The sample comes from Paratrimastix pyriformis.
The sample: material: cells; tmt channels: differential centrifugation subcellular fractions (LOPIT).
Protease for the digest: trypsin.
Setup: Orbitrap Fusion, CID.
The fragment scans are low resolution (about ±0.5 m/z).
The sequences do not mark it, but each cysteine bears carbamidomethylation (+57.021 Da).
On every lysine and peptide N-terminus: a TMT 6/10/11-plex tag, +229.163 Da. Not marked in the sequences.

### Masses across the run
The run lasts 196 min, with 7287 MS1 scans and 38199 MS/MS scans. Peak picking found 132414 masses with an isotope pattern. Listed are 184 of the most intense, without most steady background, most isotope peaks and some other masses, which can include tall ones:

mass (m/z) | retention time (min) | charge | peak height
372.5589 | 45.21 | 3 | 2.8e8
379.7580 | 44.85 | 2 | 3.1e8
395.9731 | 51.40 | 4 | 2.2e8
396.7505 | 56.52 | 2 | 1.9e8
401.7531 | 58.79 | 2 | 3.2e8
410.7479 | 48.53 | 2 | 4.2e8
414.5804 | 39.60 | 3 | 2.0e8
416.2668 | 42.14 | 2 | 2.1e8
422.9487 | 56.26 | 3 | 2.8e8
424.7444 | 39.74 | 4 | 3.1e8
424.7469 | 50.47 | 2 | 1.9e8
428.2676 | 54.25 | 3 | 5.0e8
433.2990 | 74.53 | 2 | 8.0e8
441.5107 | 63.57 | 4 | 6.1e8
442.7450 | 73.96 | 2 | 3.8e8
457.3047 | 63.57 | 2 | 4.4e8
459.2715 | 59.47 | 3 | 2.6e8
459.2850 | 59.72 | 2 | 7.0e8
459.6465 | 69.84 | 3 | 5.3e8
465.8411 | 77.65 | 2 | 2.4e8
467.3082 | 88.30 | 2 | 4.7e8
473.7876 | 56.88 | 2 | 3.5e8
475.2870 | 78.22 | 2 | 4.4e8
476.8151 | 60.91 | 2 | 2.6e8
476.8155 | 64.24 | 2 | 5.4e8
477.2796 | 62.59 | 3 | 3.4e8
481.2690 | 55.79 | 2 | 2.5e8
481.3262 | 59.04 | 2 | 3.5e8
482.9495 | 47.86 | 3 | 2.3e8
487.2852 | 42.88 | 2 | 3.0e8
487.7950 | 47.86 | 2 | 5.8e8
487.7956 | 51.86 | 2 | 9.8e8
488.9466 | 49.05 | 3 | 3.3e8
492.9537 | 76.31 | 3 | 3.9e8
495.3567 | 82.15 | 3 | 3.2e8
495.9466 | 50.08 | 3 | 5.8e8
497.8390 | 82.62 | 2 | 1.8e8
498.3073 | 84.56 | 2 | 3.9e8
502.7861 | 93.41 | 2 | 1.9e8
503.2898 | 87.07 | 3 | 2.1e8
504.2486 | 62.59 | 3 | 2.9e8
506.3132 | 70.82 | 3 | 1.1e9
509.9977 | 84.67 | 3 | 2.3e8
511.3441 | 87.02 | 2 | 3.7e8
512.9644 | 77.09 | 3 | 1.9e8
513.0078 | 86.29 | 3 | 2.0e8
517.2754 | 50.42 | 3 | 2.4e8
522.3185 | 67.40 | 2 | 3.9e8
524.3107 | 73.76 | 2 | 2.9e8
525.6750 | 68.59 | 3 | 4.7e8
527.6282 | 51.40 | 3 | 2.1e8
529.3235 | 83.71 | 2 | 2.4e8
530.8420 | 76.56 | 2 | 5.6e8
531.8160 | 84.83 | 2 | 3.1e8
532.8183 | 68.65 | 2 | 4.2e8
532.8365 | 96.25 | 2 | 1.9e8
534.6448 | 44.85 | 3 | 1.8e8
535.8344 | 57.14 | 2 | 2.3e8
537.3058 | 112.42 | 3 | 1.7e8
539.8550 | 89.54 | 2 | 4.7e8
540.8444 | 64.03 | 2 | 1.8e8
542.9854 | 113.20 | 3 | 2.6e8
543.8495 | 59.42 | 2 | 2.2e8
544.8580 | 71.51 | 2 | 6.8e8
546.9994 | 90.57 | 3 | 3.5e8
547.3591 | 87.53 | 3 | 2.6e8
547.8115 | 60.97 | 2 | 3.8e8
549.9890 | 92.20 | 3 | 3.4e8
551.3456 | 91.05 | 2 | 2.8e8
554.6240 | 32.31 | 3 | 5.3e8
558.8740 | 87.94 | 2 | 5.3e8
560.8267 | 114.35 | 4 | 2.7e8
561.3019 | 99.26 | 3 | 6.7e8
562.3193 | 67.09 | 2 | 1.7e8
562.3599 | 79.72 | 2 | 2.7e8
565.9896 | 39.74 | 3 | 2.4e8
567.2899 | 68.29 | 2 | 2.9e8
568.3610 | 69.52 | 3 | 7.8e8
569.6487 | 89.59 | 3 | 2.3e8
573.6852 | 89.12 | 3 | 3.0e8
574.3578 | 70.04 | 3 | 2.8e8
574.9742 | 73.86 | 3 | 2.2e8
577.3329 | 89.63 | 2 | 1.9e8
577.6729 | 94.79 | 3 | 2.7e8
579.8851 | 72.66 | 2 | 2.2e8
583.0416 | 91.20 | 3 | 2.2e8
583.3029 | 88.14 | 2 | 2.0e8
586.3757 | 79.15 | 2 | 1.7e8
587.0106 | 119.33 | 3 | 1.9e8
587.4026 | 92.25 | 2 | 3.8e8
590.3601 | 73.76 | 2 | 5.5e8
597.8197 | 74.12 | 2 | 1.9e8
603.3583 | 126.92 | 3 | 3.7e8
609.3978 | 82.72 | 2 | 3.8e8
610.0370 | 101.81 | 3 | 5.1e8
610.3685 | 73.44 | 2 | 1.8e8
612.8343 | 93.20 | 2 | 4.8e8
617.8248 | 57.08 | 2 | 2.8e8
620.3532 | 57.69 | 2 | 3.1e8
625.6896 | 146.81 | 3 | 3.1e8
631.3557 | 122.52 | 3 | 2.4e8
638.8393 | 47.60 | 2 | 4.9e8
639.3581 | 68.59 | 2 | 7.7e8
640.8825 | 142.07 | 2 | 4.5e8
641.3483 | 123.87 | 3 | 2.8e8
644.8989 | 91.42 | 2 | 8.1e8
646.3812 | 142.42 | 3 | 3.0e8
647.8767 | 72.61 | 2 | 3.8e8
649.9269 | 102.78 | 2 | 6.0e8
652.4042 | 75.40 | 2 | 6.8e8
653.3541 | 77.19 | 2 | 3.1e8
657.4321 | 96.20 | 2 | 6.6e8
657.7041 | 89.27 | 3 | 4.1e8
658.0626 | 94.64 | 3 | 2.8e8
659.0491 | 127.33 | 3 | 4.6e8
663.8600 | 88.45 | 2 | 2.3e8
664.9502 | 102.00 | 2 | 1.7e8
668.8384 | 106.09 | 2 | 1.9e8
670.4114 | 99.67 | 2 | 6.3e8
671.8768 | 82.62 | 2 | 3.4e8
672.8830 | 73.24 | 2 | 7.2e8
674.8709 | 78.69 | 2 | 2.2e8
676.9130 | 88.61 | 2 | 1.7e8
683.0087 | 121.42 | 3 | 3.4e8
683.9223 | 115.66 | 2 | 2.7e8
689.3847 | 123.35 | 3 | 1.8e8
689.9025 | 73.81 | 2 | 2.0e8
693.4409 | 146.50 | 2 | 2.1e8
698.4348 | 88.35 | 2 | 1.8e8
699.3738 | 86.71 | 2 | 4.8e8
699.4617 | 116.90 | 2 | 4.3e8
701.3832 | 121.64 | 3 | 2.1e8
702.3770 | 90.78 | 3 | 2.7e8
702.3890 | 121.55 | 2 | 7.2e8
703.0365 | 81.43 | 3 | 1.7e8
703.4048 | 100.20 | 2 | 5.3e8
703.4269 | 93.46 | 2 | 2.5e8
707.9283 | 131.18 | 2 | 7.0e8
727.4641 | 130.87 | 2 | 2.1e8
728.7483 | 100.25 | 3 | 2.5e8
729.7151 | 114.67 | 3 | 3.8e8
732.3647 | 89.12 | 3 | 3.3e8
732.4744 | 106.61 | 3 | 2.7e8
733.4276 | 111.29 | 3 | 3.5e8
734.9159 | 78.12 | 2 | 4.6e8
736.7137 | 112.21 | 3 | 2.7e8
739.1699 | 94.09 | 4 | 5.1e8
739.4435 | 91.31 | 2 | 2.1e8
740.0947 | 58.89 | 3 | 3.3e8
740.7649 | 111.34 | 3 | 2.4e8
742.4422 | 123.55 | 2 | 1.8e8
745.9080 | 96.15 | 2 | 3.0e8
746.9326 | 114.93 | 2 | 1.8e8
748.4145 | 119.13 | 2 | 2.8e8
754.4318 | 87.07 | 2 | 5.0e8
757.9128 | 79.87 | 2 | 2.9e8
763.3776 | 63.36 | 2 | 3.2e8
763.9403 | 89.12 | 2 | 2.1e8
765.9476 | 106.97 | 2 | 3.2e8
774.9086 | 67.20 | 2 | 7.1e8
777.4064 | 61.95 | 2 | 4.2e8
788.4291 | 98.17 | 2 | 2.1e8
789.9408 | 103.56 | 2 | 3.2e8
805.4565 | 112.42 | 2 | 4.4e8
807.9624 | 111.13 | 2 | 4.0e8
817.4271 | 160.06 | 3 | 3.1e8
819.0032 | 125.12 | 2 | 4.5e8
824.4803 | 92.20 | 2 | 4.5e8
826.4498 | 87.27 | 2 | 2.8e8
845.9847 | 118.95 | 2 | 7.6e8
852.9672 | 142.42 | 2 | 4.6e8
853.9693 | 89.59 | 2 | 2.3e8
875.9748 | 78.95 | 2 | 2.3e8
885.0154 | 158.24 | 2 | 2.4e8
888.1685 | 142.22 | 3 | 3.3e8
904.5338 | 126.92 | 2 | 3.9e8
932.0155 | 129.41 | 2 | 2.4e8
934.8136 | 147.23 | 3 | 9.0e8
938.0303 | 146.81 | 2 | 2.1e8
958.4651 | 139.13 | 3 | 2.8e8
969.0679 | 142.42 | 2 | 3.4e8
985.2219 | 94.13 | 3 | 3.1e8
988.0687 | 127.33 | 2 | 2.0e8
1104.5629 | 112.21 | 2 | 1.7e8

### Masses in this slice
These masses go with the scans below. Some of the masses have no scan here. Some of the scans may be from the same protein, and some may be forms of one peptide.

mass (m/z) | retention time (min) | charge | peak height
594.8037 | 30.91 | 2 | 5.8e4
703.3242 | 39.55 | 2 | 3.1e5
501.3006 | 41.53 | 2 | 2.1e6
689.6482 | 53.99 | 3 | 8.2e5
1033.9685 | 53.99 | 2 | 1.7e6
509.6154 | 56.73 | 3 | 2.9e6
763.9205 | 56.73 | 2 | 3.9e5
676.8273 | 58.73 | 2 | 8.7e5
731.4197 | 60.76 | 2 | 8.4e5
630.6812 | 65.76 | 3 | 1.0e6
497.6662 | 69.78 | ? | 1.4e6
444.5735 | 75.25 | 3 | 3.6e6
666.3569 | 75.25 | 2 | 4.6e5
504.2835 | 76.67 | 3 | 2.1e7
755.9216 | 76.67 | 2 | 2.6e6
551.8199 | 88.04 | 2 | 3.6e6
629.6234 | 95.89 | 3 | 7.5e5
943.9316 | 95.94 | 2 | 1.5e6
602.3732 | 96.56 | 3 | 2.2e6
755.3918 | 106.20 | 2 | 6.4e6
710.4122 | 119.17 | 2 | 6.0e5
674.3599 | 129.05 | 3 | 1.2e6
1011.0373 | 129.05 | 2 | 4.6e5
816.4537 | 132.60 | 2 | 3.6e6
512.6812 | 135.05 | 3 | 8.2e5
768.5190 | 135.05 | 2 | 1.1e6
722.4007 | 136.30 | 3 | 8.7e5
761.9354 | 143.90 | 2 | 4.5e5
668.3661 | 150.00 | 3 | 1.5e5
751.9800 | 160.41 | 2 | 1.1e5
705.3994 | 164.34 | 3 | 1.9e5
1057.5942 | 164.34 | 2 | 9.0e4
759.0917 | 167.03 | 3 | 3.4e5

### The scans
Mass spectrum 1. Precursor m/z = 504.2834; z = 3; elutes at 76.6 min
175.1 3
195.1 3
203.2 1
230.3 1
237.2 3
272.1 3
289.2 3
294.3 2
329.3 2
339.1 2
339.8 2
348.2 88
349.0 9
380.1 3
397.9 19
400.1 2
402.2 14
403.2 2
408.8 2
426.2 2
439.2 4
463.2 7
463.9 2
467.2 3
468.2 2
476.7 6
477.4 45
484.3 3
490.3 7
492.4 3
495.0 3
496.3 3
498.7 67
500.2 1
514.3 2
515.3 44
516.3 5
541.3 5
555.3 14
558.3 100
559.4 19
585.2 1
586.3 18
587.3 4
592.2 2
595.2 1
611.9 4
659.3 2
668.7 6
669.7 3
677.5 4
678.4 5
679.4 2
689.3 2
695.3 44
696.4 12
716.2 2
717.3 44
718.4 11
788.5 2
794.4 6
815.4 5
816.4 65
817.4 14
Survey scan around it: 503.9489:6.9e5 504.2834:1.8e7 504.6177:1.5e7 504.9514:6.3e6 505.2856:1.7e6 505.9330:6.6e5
Sequence: VADAMVHGVINR
ID confidence: 99%
Explained peaks: y1 at 175.1 | y2-NH3 at 272.1 | y2 at 289.2 | y6++ at 348.2 | y7++ at 397.9 | y3 at 402.2 | y3 isotope at 403.2 | y8++ at 463.2 | b7++ at 477.4 | y4-NH3 at 484.3 | b3 at 515.3 | b3 isotope at 516.3 | b9++ at 555.3 | y5 at 558.3 | y5 isotope at 559.4 | b4 at 586.3 | b4 isotope at 587.3 | b10++ at 611.9 | y6 at 695.3 | y6 isotope at 696.4 | b5 at 717.3 | b5 isotope at 718.4 | y7 at 794.4 | b6 at 816.4 | b6 isotope at 817.4

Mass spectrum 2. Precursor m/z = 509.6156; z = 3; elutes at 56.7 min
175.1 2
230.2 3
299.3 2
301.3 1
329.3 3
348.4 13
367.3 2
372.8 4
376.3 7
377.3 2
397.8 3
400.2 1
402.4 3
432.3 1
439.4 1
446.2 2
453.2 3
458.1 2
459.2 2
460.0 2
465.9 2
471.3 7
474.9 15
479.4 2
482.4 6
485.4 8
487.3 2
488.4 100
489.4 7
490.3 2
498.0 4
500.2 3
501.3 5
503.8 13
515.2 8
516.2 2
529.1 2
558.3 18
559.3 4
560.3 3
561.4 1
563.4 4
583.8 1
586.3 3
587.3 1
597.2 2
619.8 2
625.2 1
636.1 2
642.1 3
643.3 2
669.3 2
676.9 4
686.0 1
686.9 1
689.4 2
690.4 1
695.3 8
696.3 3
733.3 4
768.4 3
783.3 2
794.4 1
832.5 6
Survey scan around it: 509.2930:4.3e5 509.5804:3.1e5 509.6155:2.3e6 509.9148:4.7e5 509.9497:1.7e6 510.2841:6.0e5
Compared with scan 1, the neutral mass is about 16.00 Da heavier. The peaks in common include that scan's b3, b4, y5, y6, y6++ and y7++. Shifted by that mass, divided by the ion's charge: scan 1's b5 to 733.3, b6 to 832.5, b9++ to 563.4, y8++ to 471.3.
Sequence: VADAM(ox)VHGVINR
ID confidence: 99%
Explained peaks: b1 at 329.3 | y6++ at 348.4 | y7++ at 397.8 | y8++ at 471.3 | y4 at 501.3 | precursor-H2O+++ at 503.8 | b3 at 515.2 | b3 isotope at 516.2 | y5 at 558.3 | y5 isotope at 559.3 | b9++ at 563.4 | b4 at 586.3 | b4 isotope at 587.3 | b11++ at 676.9 | y6 at 695.3 | y6 isotope at 696.3 | b5 at 733.3 | b6 at 832.5

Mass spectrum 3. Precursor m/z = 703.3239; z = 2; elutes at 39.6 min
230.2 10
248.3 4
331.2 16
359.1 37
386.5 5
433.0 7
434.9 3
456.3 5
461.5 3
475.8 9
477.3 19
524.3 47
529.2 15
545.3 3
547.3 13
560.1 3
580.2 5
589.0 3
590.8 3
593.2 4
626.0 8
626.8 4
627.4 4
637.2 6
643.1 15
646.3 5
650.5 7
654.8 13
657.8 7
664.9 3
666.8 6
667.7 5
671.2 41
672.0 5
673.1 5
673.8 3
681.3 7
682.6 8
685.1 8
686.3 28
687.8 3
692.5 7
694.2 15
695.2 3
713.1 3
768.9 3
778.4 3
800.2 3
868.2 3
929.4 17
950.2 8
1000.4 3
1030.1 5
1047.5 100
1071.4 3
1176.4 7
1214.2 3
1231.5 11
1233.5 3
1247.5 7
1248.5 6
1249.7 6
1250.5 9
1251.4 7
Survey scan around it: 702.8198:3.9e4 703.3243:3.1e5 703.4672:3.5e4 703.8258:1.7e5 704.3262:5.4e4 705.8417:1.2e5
Sequence: EPPCSEAACR
ID confidence: 99%
Explained peaks: a1 at 331.2 | b1 at 359.1 | b2 at 456.3 | y8++ at 475.8 | y4 at 477.3 | y9++ at 524.3 | a4 at 685.1 | precursor-H2O++ at 694.2 | b5 at 800.2 | b6 at 929.4 | b7 at 1000.4 | y9 at 1047.5 | b8 at 1071.4 | b9 at 1231.5

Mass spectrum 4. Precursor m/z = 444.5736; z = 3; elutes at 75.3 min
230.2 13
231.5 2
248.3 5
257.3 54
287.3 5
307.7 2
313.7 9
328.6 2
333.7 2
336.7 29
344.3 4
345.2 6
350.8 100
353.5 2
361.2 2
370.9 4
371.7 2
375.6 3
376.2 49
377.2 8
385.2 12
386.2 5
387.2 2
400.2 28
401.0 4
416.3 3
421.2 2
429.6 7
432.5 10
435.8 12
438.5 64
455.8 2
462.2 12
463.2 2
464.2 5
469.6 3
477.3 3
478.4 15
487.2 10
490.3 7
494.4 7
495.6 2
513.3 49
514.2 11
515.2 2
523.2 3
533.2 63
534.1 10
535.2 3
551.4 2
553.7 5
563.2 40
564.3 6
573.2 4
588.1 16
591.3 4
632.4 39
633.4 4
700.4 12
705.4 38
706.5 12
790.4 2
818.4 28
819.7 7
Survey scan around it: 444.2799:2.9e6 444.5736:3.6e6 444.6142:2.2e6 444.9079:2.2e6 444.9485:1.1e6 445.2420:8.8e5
Sequence: DAFHVATWR
ID confidence: 95%
Explained peaks: y6+++ at 257.3 | b1 at 345.2 | b4++ at 350.8 | y2 at 361.2 | y6++ at 385.2 | b5++ at 400.2 | b2 at 416.3 | b6++ at 435.8 | precursor-H2O+++ at 438.5 | y3 at 462.2 | y3 isotope at 463.2 | y8++ at 494.4 | y4 at 533.2 | y4 isotope at 534.1 | b3 at 563.2 | b3 isotope at 564.3 | y5 at 632.4 | y5 isotope at 633.4 | b4 at 700.4

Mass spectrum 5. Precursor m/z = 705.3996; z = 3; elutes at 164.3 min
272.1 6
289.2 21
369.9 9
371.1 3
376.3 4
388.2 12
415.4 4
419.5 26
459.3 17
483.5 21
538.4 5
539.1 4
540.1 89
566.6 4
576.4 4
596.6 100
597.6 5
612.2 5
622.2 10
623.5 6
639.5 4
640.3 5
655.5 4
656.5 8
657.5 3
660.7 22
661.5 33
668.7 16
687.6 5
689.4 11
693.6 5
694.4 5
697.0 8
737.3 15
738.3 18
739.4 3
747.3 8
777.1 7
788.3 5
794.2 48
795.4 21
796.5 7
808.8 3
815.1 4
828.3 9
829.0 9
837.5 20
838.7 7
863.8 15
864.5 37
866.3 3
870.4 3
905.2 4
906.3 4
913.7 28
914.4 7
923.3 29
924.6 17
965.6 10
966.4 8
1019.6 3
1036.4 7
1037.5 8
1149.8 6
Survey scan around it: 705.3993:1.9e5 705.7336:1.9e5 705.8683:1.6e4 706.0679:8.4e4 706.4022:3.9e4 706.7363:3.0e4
Sequence: ALPNLVQLLEGDYAVNR
ID confidence: 99%
Explained peaks: y2-NH3 at 272.1 | y2 at 289.2 | y3 at 388.2 | b6++ at 419.5 | y4 at 459.3 | b7++ or a3 at 483.5 | b8++ at 540.1 | b9++ at 596.6 | y5 at 622.2 | y11++ at 639.5 | b10++ at 660.7 | y6 at 737.3 | b5 at 738.3 | b5 isotope at 739.4 | b12++ at 747.3 | y7 at 794.2 | y7 isotope at 795.4 | b13++ at 828.3 | b6 at 837.5 | b6 isotope at 838.7 | b14++ at 863.8 | b15++ at 913.7 | y8 at 923.3 | b7 at 965.6 | y9 at 1036.4

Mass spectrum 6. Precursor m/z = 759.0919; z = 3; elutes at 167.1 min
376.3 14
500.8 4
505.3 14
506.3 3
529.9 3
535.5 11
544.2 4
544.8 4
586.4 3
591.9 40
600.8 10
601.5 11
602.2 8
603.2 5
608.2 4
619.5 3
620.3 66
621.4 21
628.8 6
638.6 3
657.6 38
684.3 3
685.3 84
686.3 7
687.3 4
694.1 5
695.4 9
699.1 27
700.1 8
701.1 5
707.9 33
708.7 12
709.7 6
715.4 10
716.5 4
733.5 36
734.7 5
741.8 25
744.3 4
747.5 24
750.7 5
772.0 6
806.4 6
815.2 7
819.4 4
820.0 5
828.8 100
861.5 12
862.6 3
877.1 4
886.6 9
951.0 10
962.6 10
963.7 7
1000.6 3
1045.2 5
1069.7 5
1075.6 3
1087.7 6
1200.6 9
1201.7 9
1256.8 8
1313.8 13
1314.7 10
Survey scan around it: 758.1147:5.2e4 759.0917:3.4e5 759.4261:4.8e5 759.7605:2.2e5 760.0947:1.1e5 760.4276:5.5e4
Sequence: LIEDWNSLLTQIDEK
ID confidence: 99%
Explained peaks: y1 at 376.3 | y2 at 505.3 | y2 isotope at 506.3 | b7-H2O++ at 535.5 | b8-H2O++ at 591.9 | b8++ at 600.8 | y3 at 620.3 | y3 isotope at 621.4 | y9++ at 638.6 | b9++ at 657.6 | y10++ at 695.4 | b10-H2O++ at 699.1 | b10++ at 707.9 | y4-H2O at 715.4 | y4 at 733.5 | y4 isotope at 734.7 | b11++ at 772.0 | b12++ at 828.8 | y5 at 861.5 | y5 isotope at 862.6 | b13-H2O++ at 877.1 | b5 at 886.6 | b14++ at 951.0 | y6 at 962.6 | y6 isotope at 963.7 | b6 at 1000.6 | y7 at 1075.6 | b7 at 1087.7 | b8 at 1200.6 | b9 at 1313.8 | b9 isotope at 1314.7

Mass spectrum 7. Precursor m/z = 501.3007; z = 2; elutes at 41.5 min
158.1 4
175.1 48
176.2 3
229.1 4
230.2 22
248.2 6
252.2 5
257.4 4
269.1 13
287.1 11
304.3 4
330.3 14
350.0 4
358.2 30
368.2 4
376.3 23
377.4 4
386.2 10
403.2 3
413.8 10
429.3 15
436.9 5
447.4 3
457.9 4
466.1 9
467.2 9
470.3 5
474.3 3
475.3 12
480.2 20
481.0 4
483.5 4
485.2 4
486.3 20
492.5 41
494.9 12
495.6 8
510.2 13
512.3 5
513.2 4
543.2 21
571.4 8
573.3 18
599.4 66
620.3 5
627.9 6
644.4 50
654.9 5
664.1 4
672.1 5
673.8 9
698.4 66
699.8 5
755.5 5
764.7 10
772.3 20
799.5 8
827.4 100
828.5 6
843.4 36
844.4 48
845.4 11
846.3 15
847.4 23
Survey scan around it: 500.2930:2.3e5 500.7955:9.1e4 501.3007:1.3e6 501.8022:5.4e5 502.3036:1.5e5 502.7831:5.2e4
Sequence: QAGIVER
ID confidence: 80%
Lower-ranked matches: something unlisted, probability 20%
Explained peaks: y1-NH3 at 158.1 | y1 at 175.1 | y2-NH3 or y5++ at 287.1 | y2 at 304.3 | a1 at 330.3 | b1 at 358.2 | y3-NH3 at 386.2 | y3 at 403.2 | b2 at 429.3 | b3 at 486.3 | precursor-H2O++ at 492.5 | a4 at 571.4 | y5 at 573.3 | b4 at 599.4 | y6 at 644.4 | b5 at 698.4 | a6 at 799.5 | b6 at 827.4 | b6 isotope at 828.5

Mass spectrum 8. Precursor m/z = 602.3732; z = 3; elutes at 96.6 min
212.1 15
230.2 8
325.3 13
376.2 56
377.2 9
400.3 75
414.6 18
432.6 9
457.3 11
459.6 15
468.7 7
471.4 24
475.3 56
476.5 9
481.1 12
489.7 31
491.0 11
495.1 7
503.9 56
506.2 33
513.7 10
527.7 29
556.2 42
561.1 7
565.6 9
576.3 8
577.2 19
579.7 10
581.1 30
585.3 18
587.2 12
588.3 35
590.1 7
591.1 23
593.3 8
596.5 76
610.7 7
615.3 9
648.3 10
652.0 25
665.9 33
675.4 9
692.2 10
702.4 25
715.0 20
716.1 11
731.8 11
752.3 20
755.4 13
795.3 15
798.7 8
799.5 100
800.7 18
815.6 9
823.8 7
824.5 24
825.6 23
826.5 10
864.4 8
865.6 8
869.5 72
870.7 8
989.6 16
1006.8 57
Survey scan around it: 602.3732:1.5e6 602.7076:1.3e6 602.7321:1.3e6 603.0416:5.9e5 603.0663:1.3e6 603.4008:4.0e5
Sequence: LLEGLNHPNIVK
ID confidence: 99%
Explained peaks: y1 at 376.2 | y1 isotope at 377.2 | y5++ at 400.3 | y2-H2O at 457.3 | y6++ at 468.7 | y2 at 475.3 | y2 isotope at 476.5 | b7++ at 503.9 | b3 at 585.3 | y3 at 588.3 | precursor-H2O+++ at 596.5 | y9++ at 610.7 | b10++ at 665.9 | y10++ at 675.4 | y4 at 702.4 | y11++ at 731.8 | b5 at 755.4 | y5 at 799.5 | y5 isotope at 800.7 | b6 at 869.5 | b7 at 1006.8

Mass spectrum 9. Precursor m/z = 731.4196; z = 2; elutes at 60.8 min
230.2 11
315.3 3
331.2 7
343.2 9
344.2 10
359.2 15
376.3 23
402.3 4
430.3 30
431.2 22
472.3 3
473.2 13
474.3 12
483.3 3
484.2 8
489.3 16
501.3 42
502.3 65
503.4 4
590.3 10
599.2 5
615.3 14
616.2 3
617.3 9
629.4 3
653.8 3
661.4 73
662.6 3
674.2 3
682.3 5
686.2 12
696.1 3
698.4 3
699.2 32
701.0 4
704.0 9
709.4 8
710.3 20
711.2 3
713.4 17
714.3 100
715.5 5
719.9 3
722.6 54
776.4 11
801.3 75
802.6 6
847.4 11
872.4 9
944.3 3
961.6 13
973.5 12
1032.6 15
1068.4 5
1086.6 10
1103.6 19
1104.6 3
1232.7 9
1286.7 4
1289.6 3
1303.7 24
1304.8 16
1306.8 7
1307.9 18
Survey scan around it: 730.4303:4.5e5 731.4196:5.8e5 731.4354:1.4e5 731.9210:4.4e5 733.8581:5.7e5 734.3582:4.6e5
Sequence: EAANADATLK
ID confidence: 99%
Explained peaks: a1 at 331.2 | b1 at 359.2 | y1 at 376.3 | a2 at 402.3 | b2 at 430.3 | a3 at 473.2 | b3-H2O at 483.3 | b3-NH3 at 484.2 | y2 at 489.3 | b3 at 501.3 | y3 at 590.3 | b4 at 615.3 | b4 isotope at 616.2 | y4 at 661.4 | y4 isotope at 662.6 | b5 at 686.2 | precursor-H2O++ at 722.6 | y5 at 776.4 | b6 at 801.3 | y6 at 847.4 | b7 at 872.4 | y7 at 961.6 | b8 at 973.5 | y8 at 1032.6 | b9-H2O at 1068.4 | b9 at 1086.6 | y9 at 1103.6 | y9 isotope at 1104.6

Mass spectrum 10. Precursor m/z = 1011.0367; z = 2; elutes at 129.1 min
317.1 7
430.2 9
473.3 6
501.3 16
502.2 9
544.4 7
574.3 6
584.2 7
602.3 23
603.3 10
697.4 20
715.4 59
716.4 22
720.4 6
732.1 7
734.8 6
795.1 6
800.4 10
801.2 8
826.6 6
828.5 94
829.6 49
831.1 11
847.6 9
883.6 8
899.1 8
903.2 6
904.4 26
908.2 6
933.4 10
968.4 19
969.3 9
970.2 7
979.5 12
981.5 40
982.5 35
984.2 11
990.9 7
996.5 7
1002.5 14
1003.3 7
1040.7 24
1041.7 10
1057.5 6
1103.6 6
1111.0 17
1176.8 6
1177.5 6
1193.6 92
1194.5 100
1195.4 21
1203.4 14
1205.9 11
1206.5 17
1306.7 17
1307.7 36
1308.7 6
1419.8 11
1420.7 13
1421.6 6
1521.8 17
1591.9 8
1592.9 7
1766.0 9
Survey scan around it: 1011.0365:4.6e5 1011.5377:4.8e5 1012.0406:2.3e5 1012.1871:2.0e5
Sequence: SLATLIPDSNYWQQR
ID confidence: 99%
Explained peaks: b1 at 317.1 | b2 at 430.2 | a3 at 473.3 | b3 at 501.3 | a4 at 574.3 | b4-H2O at 584.2 | b4 at 602.3 | b4 isotope at 603.3 | b5-H2O at 697.4 | b5 at 715.4 | b5 isotope at 716.4 | b6 at 828.5 | b6 isotope at 829.6 | y7 at 981.5 | b8 at 1040.7 | b8 isotope at 1041.7 | y9 at 1193.6 | y10 at 1306.7 | y11 at 1419.8 | y13 at 1591.9 | y13 isotope at 1592.9

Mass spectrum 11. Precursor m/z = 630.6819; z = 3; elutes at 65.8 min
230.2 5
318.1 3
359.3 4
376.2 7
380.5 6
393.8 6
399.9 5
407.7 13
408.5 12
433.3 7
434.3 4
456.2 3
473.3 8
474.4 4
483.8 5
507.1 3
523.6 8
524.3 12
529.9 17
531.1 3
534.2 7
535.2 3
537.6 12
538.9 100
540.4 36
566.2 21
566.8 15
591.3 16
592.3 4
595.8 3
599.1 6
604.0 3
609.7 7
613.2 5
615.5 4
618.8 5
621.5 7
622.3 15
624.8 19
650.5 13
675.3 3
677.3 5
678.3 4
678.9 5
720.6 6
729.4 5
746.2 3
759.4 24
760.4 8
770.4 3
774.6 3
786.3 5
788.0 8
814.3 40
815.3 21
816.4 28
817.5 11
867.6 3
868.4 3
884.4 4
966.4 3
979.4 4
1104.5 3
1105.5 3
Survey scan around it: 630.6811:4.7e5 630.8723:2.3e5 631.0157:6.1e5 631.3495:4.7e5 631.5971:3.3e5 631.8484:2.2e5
Sequence: LGYGGHPYGPAGTGK
ID confidence: 99%
Explained peaks: y1 at 376.2 | b6++ at 407.7 | y2 at 433.3 | y9-H2O++ at 529.9 | y3 at 534.2 | b8++ at 537.6 | y9++ at 538.9 | b9++ at 566.2 | y4 at 591.3 | precursor-H2O+++ at 624.8 | b11++ at 650.5 | b5 at 677.3 | b12++ at 678.9 | b13++ at 729.4 | y6 at 759.4 | y6 isotope at 760.4 | y14++ at 774.6 | b6 at 814.3 | b6 isotope at 815.3 | y7 at 816.4 | y7 isotope at 817.5 | y8 at 979.4

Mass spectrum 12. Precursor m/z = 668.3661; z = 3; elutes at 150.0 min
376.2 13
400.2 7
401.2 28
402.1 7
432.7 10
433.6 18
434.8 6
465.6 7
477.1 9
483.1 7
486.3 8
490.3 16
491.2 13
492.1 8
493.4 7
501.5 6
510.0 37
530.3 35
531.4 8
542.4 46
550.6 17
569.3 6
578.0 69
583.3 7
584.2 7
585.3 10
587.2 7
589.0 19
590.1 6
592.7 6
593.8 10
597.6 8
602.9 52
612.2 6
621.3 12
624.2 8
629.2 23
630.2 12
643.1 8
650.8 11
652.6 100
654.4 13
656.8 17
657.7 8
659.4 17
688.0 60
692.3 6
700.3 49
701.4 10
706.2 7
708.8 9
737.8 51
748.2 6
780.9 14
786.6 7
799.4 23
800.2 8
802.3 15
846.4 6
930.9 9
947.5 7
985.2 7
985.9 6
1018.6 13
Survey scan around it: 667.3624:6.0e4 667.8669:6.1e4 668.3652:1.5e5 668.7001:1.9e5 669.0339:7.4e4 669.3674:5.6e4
Sequence: IYEALQAWVAVEPER
ID confidence: 99%
Explained peaks: y7++ at 400.2 | y3 at 401.2 | y3 isotope at 402.1 | b7++ at 510.0 | y4 at 530.3 | y4 isotope at 531.4 | y10++ at 592.7 | b8-H2O++ at 593.8 | b8++ at 602.9 | y5 at 629.2 | y5 isotope at 630.2 | b9++ at 652.6 | b10++ at 688.0 | y6 at 700.3 | y6 isotope at 701.4 | b4 at 706.2 | b11++ at 737.8 | y7 at 799.4 | b6 at 947.5 | b7 at 1018.6

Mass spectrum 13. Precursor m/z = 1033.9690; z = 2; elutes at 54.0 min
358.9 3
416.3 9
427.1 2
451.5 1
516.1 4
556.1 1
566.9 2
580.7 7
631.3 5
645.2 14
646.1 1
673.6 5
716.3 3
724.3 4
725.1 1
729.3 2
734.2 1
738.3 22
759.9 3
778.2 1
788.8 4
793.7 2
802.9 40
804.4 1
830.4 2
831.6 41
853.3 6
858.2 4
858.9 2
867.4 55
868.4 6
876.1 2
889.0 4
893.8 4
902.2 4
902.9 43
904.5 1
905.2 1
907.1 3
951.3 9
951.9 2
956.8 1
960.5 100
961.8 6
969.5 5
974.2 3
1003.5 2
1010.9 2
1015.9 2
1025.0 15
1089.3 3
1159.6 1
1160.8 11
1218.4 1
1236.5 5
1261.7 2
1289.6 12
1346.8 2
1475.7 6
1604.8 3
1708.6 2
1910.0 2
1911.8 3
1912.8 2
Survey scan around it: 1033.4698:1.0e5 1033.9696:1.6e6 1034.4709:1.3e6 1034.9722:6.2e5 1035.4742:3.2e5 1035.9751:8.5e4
Sequence: EKDAEEEGEEEADE
ID confidence: 99%
Explained peaks: b7++ at 645.2 | b2 at 716.3 | b9++ at 738.3 | b10++ at 802.9 | b3 at 831.6 | b11++ at 867.4 | b12++ or b4 at 902.9 | b13++ at 960.5 | a5 at 1003.5 | precursor-H2O++ at 1025.0 | b6 at 1160.8 | y11 at 1236.5 | b7 at 1289.6 | b8 at 1346.8 | b9 at 1475.7 | b10 at 1604.8 | y13 at 1708.6

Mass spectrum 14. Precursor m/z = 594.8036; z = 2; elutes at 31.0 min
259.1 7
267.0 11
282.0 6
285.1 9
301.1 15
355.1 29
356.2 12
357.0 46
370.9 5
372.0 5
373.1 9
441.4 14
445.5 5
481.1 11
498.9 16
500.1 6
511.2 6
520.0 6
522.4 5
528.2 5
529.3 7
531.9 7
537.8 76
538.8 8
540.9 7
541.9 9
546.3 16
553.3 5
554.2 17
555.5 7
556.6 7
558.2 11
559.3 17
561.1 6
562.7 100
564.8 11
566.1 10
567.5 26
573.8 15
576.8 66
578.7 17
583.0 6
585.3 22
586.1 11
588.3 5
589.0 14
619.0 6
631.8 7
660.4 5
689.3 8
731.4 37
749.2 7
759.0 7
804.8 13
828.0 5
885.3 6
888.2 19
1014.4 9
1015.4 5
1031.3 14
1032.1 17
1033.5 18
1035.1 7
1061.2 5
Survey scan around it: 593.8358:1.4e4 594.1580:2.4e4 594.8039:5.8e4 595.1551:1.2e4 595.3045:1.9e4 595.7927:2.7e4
Sequence: AAQCAPGER
ID confidence: 90%
Explained peaks: b1 at 301.1 | b2 at 372.0 | b3 at 500.1 | y5-H2O at 511.2 | y5 at 529.3 | b4 at 660.4 | y6 at 689.3 | b5 at 731.4 | b7 at 885.3 | y8 at 888.2 | b8 at 1014.4 | b8 isotope at 1015.4

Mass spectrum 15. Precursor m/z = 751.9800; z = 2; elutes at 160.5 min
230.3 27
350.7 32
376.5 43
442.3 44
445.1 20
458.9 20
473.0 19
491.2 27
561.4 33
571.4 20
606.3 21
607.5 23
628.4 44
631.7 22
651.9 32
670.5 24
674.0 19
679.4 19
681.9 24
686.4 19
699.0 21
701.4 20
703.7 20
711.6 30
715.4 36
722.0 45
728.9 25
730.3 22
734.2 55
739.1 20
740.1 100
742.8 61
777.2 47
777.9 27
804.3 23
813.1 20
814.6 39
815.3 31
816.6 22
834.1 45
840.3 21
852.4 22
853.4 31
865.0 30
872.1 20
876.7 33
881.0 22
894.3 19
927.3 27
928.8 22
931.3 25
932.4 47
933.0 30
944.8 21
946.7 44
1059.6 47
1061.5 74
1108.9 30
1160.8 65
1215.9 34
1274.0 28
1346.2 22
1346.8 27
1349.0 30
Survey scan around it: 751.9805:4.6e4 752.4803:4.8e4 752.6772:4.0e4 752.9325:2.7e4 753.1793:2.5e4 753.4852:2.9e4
Sequence: LVEYVLLVGLR
ID confidence: 99%
Explained peaks: b2 at 442.3 | b3 at 571.4 | y6 at 670.5 | b4 at 734.2 | precursor-H2O++ at 742.8 | y8 at 932.4 | b6 at 946.7 | b7 at 1059.6 | y9 at 1061.5 | y10 at 1160.8 | b9 at 1215.9

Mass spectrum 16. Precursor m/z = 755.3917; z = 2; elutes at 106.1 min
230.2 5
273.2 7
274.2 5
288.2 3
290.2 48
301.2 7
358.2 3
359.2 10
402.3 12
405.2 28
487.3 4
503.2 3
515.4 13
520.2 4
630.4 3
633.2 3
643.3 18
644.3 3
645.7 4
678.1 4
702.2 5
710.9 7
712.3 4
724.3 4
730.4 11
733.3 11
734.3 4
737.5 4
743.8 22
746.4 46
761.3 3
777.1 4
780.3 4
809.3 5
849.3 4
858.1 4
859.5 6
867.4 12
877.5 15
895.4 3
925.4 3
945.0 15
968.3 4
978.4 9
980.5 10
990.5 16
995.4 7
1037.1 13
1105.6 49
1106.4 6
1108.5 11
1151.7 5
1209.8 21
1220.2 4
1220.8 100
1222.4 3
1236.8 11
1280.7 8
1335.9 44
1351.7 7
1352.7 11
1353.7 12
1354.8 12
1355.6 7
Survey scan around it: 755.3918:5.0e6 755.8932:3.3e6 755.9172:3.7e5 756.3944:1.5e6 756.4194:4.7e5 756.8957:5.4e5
Sequence: ATIQSFLDDDR
ID confidence: 99%
Explained peaks: y2 at 290.2 | b1 at 301.2 | b2 at 402.3 | y3 at 405.2 | a3 at 487.3 | y4-NH3 at 503.2 | b3 at 515.4 | y4 at 520.2 | y5 at 633.2 | b4 at 643.3 | b4 isotope at 644.3 | b5 at 730.4 | precursor-H2O++ at 746.4 | y6 at 780.3 | y7-H2O at 849.3 | b6-H2O at 859.5 | y7 at 867.4 | b6 at 877.5 | y8-NH3 at 978.4 | b7 at 990.5 | y8 at 995.4 | b8 at 1105.6 | y9 at 1108.5 | b9 at 1220.8 | b10 at 1335.9

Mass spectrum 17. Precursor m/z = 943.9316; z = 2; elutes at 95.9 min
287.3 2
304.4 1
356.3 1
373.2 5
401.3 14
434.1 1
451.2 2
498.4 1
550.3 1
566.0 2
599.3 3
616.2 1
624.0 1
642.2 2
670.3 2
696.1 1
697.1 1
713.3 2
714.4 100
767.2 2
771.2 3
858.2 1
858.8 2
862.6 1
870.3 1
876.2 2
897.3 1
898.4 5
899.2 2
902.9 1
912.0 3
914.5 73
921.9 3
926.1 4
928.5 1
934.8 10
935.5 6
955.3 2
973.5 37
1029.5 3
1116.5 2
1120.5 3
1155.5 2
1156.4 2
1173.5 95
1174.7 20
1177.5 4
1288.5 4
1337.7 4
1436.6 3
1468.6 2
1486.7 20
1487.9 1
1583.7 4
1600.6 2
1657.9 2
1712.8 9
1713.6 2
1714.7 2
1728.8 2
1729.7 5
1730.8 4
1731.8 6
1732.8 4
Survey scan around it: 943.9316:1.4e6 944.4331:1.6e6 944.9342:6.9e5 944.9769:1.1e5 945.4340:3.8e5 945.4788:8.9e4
Sequence: GNPTDGSDFGCVFER
ID confidence: 99%
Explained peaks: b1 at 287.3 | a2 at 373.2 | b2 at 401.3 | y3 at 451.2 | b4 at 599.3 | b5 at 714.4 | y6 at 767.2 | y7 at 914.5 | precursor-H2O++ at 934.8 | b8-H2O at 955.3 | b8 at 973.5 | y8 at 1029.5 | b9 at 1120.5 | y10-H2O at 1155.5 | y10 at 1173.5 | b10 at 1177.5 | y11 at 1288.5 | b11 at 1337.7 | b12 at 1436.6 | y13-H2O at 1468.6 | y13 at 1486.7 | b13 at 1583.7 | y14 at 1600.6 | b14 at 1712.8 | b14 isotope at 1713.6

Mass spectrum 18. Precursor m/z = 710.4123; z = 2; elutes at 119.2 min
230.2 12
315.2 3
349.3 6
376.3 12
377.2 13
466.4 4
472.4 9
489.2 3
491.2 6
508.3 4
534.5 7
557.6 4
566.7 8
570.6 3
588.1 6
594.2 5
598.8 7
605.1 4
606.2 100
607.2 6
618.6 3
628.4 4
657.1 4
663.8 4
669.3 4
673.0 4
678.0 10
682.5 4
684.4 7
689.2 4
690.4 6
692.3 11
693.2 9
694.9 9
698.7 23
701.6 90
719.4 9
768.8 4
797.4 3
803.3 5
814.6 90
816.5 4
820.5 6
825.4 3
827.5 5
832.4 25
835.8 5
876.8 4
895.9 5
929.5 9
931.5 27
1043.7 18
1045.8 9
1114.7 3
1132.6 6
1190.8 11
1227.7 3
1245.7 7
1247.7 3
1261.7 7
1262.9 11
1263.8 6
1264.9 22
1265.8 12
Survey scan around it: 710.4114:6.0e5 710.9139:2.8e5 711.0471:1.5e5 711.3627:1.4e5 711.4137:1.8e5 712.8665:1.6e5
Sequence: FNDILVNSLR
ID confidence: 99%
Explained peaks: a1 at 349.3 | b1 at 377.2 | y4-NH3 at 472.4 | y4 at 489.2 | b2 at 491.2 | b3 at 606.2 | b3 isotope at 607.2 | y6-NH3 at 684.4 | precursor-H2O++ at 701.6 | b4 at 719.4 | y7-NH3 at 797.4 | y7 at 814.6 | b5 at 832.4 | y8 at 929.5 | b6 at 931.5 | y9 at 1043.7 | b7 at 1045.8 | b8-H2O at 1114.7 | b8 at 1132.6 | b9-H2O at 1227.7 | b9 at 1245.7

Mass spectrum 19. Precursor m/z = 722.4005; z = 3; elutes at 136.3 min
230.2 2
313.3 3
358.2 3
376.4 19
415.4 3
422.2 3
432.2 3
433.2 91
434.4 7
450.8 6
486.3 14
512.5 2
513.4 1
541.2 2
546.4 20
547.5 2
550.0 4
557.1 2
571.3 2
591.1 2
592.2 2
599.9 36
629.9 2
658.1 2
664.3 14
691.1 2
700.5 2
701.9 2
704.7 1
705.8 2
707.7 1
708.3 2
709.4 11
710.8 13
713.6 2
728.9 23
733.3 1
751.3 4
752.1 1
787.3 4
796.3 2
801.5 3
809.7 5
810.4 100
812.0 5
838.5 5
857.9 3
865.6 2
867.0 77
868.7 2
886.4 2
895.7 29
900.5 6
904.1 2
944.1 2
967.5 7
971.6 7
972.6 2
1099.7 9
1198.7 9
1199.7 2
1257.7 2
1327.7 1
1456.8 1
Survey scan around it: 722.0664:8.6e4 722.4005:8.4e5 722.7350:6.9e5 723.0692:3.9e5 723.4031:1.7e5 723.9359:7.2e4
Sequence: AQAASELAQVEEYLGK
ID confidence: 99%
Explained peaks: y1 at 376.4 | y2-H2O at 415.4 | y2 at 433.2 | y2 isotope at 434.4 | b7++ at 450.8 | b8++ at 486.3 | b9-H2O++ at 541.2 | y3 at 546.4 | y3 isotope at 547.5 | b4 at 571.3 | b10++ at 599.9 | b11++ at 664.3 | y4 at 709.4 | b12++ at 728.9 | b6 at 787.3 | b13-H2O++ at 801.5 | b13++ at 810.4 | y5 at 838.5 | b14-H2O++ at 857.9 | b14++ at 867.0 | b15++ at 895.7 | b7 at 900.5 | y6 at 967.5 | b8 at 971.6 | b8 isotope at 972.6 | b9 at 1099.7 | b10 at 1198.7 | b10 isotope at 1199.7 | b11 at 1327.7 | b12 at 1456.8

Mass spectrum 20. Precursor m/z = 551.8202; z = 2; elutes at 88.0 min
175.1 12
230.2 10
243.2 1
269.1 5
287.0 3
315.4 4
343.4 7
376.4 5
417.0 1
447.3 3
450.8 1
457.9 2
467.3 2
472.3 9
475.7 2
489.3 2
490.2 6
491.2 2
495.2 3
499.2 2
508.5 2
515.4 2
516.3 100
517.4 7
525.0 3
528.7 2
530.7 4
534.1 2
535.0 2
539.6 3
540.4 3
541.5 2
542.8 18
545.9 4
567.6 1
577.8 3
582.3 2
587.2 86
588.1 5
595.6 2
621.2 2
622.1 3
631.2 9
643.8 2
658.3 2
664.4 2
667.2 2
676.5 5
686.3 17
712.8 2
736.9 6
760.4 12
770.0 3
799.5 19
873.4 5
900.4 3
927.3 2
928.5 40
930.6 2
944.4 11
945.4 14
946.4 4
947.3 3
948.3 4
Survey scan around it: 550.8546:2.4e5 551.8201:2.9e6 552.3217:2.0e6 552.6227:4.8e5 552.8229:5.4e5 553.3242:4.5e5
Sequence: IEDVLER
ID confidence: 99%
Explained peaks: y1 at 175.1 | y2-NH3 at 287.0 | a1 at 315.4 | b1 at 343.4 | b2 at 472.3 | y4-NH3 at 499.2 | y4 at 516.3 | y4 isotope at 517.4 | precursor-H2O++ at 542.8 | b3 at 587.2 | b3 isotope at 588.1 | y5 at 631.2 | b4 at 686.3 | y6 at 760.4 | b5 at 799.5 | b6 at 928.5

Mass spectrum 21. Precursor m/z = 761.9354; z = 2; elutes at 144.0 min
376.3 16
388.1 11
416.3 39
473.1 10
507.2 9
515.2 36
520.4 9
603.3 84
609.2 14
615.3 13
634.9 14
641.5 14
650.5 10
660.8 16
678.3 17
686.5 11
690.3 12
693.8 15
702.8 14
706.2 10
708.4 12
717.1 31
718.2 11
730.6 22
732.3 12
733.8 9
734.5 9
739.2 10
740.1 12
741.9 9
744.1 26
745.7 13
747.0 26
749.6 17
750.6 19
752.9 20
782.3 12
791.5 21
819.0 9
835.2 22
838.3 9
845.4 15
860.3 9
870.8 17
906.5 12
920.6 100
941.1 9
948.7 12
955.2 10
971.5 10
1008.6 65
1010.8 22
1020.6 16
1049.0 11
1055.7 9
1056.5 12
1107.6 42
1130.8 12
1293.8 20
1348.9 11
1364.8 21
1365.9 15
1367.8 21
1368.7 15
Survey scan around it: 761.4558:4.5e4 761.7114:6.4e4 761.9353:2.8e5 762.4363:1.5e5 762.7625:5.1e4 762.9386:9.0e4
Sequence: WVYLEPIFAR
ID confidence: 99%
Explained peaks: y3-NH3 at 376.3 | b1 at 416.3 | b2 at 515.2 | y5 at 603.3 | b3 at 678.3 | y6 at 732.3 | precursor-H2O++ at 752.9 | b4 at 791.5 | y7 at 845.4 | b5 at 920.6 | y8 at 1008.6 | y9 at 1107.6 | b9 at 1348.9

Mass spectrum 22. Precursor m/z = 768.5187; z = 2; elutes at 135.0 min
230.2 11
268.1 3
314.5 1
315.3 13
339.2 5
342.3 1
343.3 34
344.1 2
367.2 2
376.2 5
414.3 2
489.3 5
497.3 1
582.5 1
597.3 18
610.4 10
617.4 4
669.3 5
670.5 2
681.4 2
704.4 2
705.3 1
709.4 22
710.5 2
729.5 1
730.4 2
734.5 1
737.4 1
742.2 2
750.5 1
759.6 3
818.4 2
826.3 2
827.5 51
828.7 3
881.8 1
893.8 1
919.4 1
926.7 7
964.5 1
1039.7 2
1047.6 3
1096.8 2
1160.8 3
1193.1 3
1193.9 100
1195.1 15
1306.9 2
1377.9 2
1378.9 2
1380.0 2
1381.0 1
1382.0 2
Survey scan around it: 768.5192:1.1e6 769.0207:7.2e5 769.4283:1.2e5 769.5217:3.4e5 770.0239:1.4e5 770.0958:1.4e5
Sequence: IPGLVPLQLK
ID confidence: 99%
Explained peaks: a1 at 315.3 | b1 at 343.3 | y1 at 376.2 | y2 at 489.3 | y9++ at 597.3 | b4 at 610.4 | y3 at 617.4 | b5 at 709.4 | b5 isotope at 710.5 | precursor-H2O++ at 759.6 | y5 at 827.5 | y5 isotope at 828.7 | y6 at 926.7 | b8 at 1047.6 | y8 at 1096.8 | b9 at 1160.8 | y9 at 1193.9 | y9 isotope at 1195.1

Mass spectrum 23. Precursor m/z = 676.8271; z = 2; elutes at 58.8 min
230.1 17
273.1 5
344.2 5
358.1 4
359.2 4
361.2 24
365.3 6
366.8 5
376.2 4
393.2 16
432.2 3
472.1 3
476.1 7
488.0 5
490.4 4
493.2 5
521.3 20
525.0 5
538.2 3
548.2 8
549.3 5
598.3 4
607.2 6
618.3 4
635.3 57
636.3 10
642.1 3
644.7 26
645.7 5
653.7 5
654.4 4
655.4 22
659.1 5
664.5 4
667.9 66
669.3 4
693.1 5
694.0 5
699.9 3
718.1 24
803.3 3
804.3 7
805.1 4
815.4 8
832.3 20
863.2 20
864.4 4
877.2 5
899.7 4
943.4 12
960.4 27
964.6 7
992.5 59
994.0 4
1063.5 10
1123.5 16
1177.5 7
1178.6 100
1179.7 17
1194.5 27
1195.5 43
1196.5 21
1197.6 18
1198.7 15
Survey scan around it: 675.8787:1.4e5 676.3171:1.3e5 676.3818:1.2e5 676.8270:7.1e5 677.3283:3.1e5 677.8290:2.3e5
Sequence: YQNPMEADR
ID confidence: 99%
Explained peaks: y2-NH3 at 273.1 | y3-NH3 at 344.2 | y3 at 361.2 | a1 at 365.3 | b1 at 393.2 | y4-H2O at 472.1 | a2 at 493.2 | b2 at 521.3 | b3-NH3 at 618.3 | b3 at 635.3 | b3 isotope at 636.3 | precursor-H2O++ at 667.9 | y6 at 718.1 | y7-NH3 at 815.4 | y7 at 832.3 | y8-NH3 at 943.4 | y8 at 960.4 | b6 at 992.5 | b7 at 1063.5 | b8 at 1178.6 | b8 isotope at 1179.7

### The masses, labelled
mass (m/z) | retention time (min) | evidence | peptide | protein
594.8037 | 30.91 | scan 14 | AAQCAPGER | Nitroreductase family protein (A0ABQ8UZ55)
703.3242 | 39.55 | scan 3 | EPPCSEAACR | Ion-transporting P-type ATPase (A0ABQ8UP26)
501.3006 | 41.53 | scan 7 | QAGIVER (uncertain) | Ion-transporting P-type ATPase (A0ABQ8UP26), if the peptide is right
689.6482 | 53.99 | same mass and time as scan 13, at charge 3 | EKDAEEEGEEEADE | Poly polymerase and DNA-ligase zn-finger region family protein (A0ABQ8UUZ7)
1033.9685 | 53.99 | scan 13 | EKDAEEEGEEEADE | Poly polymerase and DNA-ligase zn-finger region family protein (A0ABQ8UUZ7)
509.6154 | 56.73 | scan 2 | VADAM(ox)VHGVINR | Poly polymerase and DNA-ligase zn-finger region family protein (A0ABQ8UUZ7)
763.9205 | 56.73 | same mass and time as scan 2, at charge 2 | VADAM(ox)VHGVINR | Poly polymerase and DNA-ligase zn-finger region family protein (A0ABQ8UUZ7)
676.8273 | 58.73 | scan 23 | YQNPMEADR | Snare protein YKT6 (A0ABQ8UMY1)
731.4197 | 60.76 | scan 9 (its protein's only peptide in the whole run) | EAANADATLK | ATP-binding cassette sub-family D member 3 (A0ABQ8UTL4) (rests on one peptide)
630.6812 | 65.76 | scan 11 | LGYGGHPYGPAGTGK | Cytoplasmic dynein 2 heavy chain 1 (A0ABQ8UDN6)
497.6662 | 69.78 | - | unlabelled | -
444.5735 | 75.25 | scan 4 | DAFHVATWR | Nitroreductase family protein (A0ABQ8UZ55)
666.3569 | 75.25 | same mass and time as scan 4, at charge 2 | DAFHVATWR | Nitroreductase family protein (A0ABQ8UZ55)
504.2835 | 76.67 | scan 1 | VADAMVHGVINR | Poly polymerase and DNA-ligase zn-finger region family protein (A0ABQ8UUZ7)
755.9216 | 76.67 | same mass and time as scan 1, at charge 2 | VADAMVHGVINR | Poly polymerase and DNA-ligase zn-finger region family protein (A0ABQ8UUZ7)
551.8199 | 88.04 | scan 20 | IEDVLER | Snare protein YKT6 (A0ABQ8UMY1)
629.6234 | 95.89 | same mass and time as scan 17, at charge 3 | GNPTDGSDFGCVFER | Nitroreductase family protein (A0ABQ8UZ55)
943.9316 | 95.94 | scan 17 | GNPTDGSDFGCVFER | Nitroreductase family protein (A0ABQ8UZ55)
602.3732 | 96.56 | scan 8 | LLEGLNHPNIVK | Serine/threonine-protein kinase sepA (A0ABQ8UH66)
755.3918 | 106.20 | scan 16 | ATIQSFLDDDR | Nitroreductase family protein (A0ABQ8UZ55)
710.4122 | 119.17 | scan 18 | FNDILVNSLR | Cytoplasmic dynein 2 heavy chain 1 (A0ABQ8UDN6)
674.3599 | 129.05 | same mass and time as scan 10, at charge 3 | SLATLIPDSNYWQQR | DENN (AEX-3) domain (A0ABQ8UUY3)
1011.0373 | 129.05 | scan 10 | SLATLIPDSNYWQQR | DENN (AEX-3) domain (A0ABQ8UUY3)
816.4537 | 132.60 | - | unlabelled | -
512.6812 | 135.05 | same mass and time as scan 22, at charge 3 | IPGLVPLQLK | DENN (AEX-3) domain (A0ABQ8UUY3)
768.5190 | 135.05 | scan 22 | IPGLVPLQLK | DENN (AEX-3) domain (A0ABQ8UUY3)
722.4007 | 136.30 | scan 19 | AQAASELAQVEEYLGK | Cytoplasmic dynein 2 heavy chain 1 (A0ABQ8UDN6)
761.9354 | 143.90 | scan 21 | WVYLEPIFAR | Cytoplasmic dynein 2 heavy chain 1 (A0ABQ8UDN6)
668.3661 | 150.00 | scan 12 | IYEALQAWVAVEPER | Serine/threonine-protein kinase sepA (A0ABQ8UH66)
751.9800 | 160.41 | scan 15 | LVEYVLLVGLR | DENN (AEX-3) domain (A0ABQ8UUY3)
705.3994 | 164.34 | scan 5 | ALPNLVQLLEGDYAVNR | Serine/threonine-protein kinase sepA (A0ABQ8UH66)
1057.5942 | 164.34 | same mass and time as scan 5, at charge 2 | ALPNLVQLLEGDYAVNR | Serine/threonine-protein kinase sepA (A0ABQ8UH66)
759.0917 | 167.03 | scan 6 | LIEDWNSLLTQIDEK | Cytoplasmic dynein 2 heavy chain 1 (A0ABQ8UDN6)

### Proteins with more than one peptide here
- Scans 1, 2 and 13: 2 peptides of Poly polymerase and DNA-ligase zn-finger region family protein (PAPYR_144, A0ABQ8UUZ7). These scans cover residues 181-192 and 247-260 of its 260 residues.
- Scans 4, 14, 16 and 17: 4 peptides of Nitroreductase family protein (PAPYR_36, A0ABQ8UZ55). These scans cover residues 108-118, 162-176, 203-211 and 349-357 of its 358 residues.
- Scans 5, 8 and 12: 3 peptides of Serine/threonine-protein kinase sepA (PAPYR_5555, A0ABQ8UH66). These scans cover residues 65-76, 785-801 and 1047-1061 of its 1188 residues.
- Scans 6, 11, 18, 19 and 21: 5 peptides of Cytoplasmic dynein 2 heavy chain 1 (PAPYR_7169, A0ABQ8UDN6). These scans cover residues 221-246, 688-702, 746-755 and 1113-1127 of its 1567 residues.
- Scans 10, 15 and 22: 3 peptides of DENN (AEX-3) domain (PAPYR_1368, A0ABQ8UUY3). These scans cover residues 128-138, 1287-1301 and 1586-1595 of its 2133 residues.
- Scans 20 and 23: 2 peptides of Snare protein YKT6 (PAPYR_4661, A0ABQ8UMY1). These scans cover residues 141-149 and 178-184 of its 209 residues.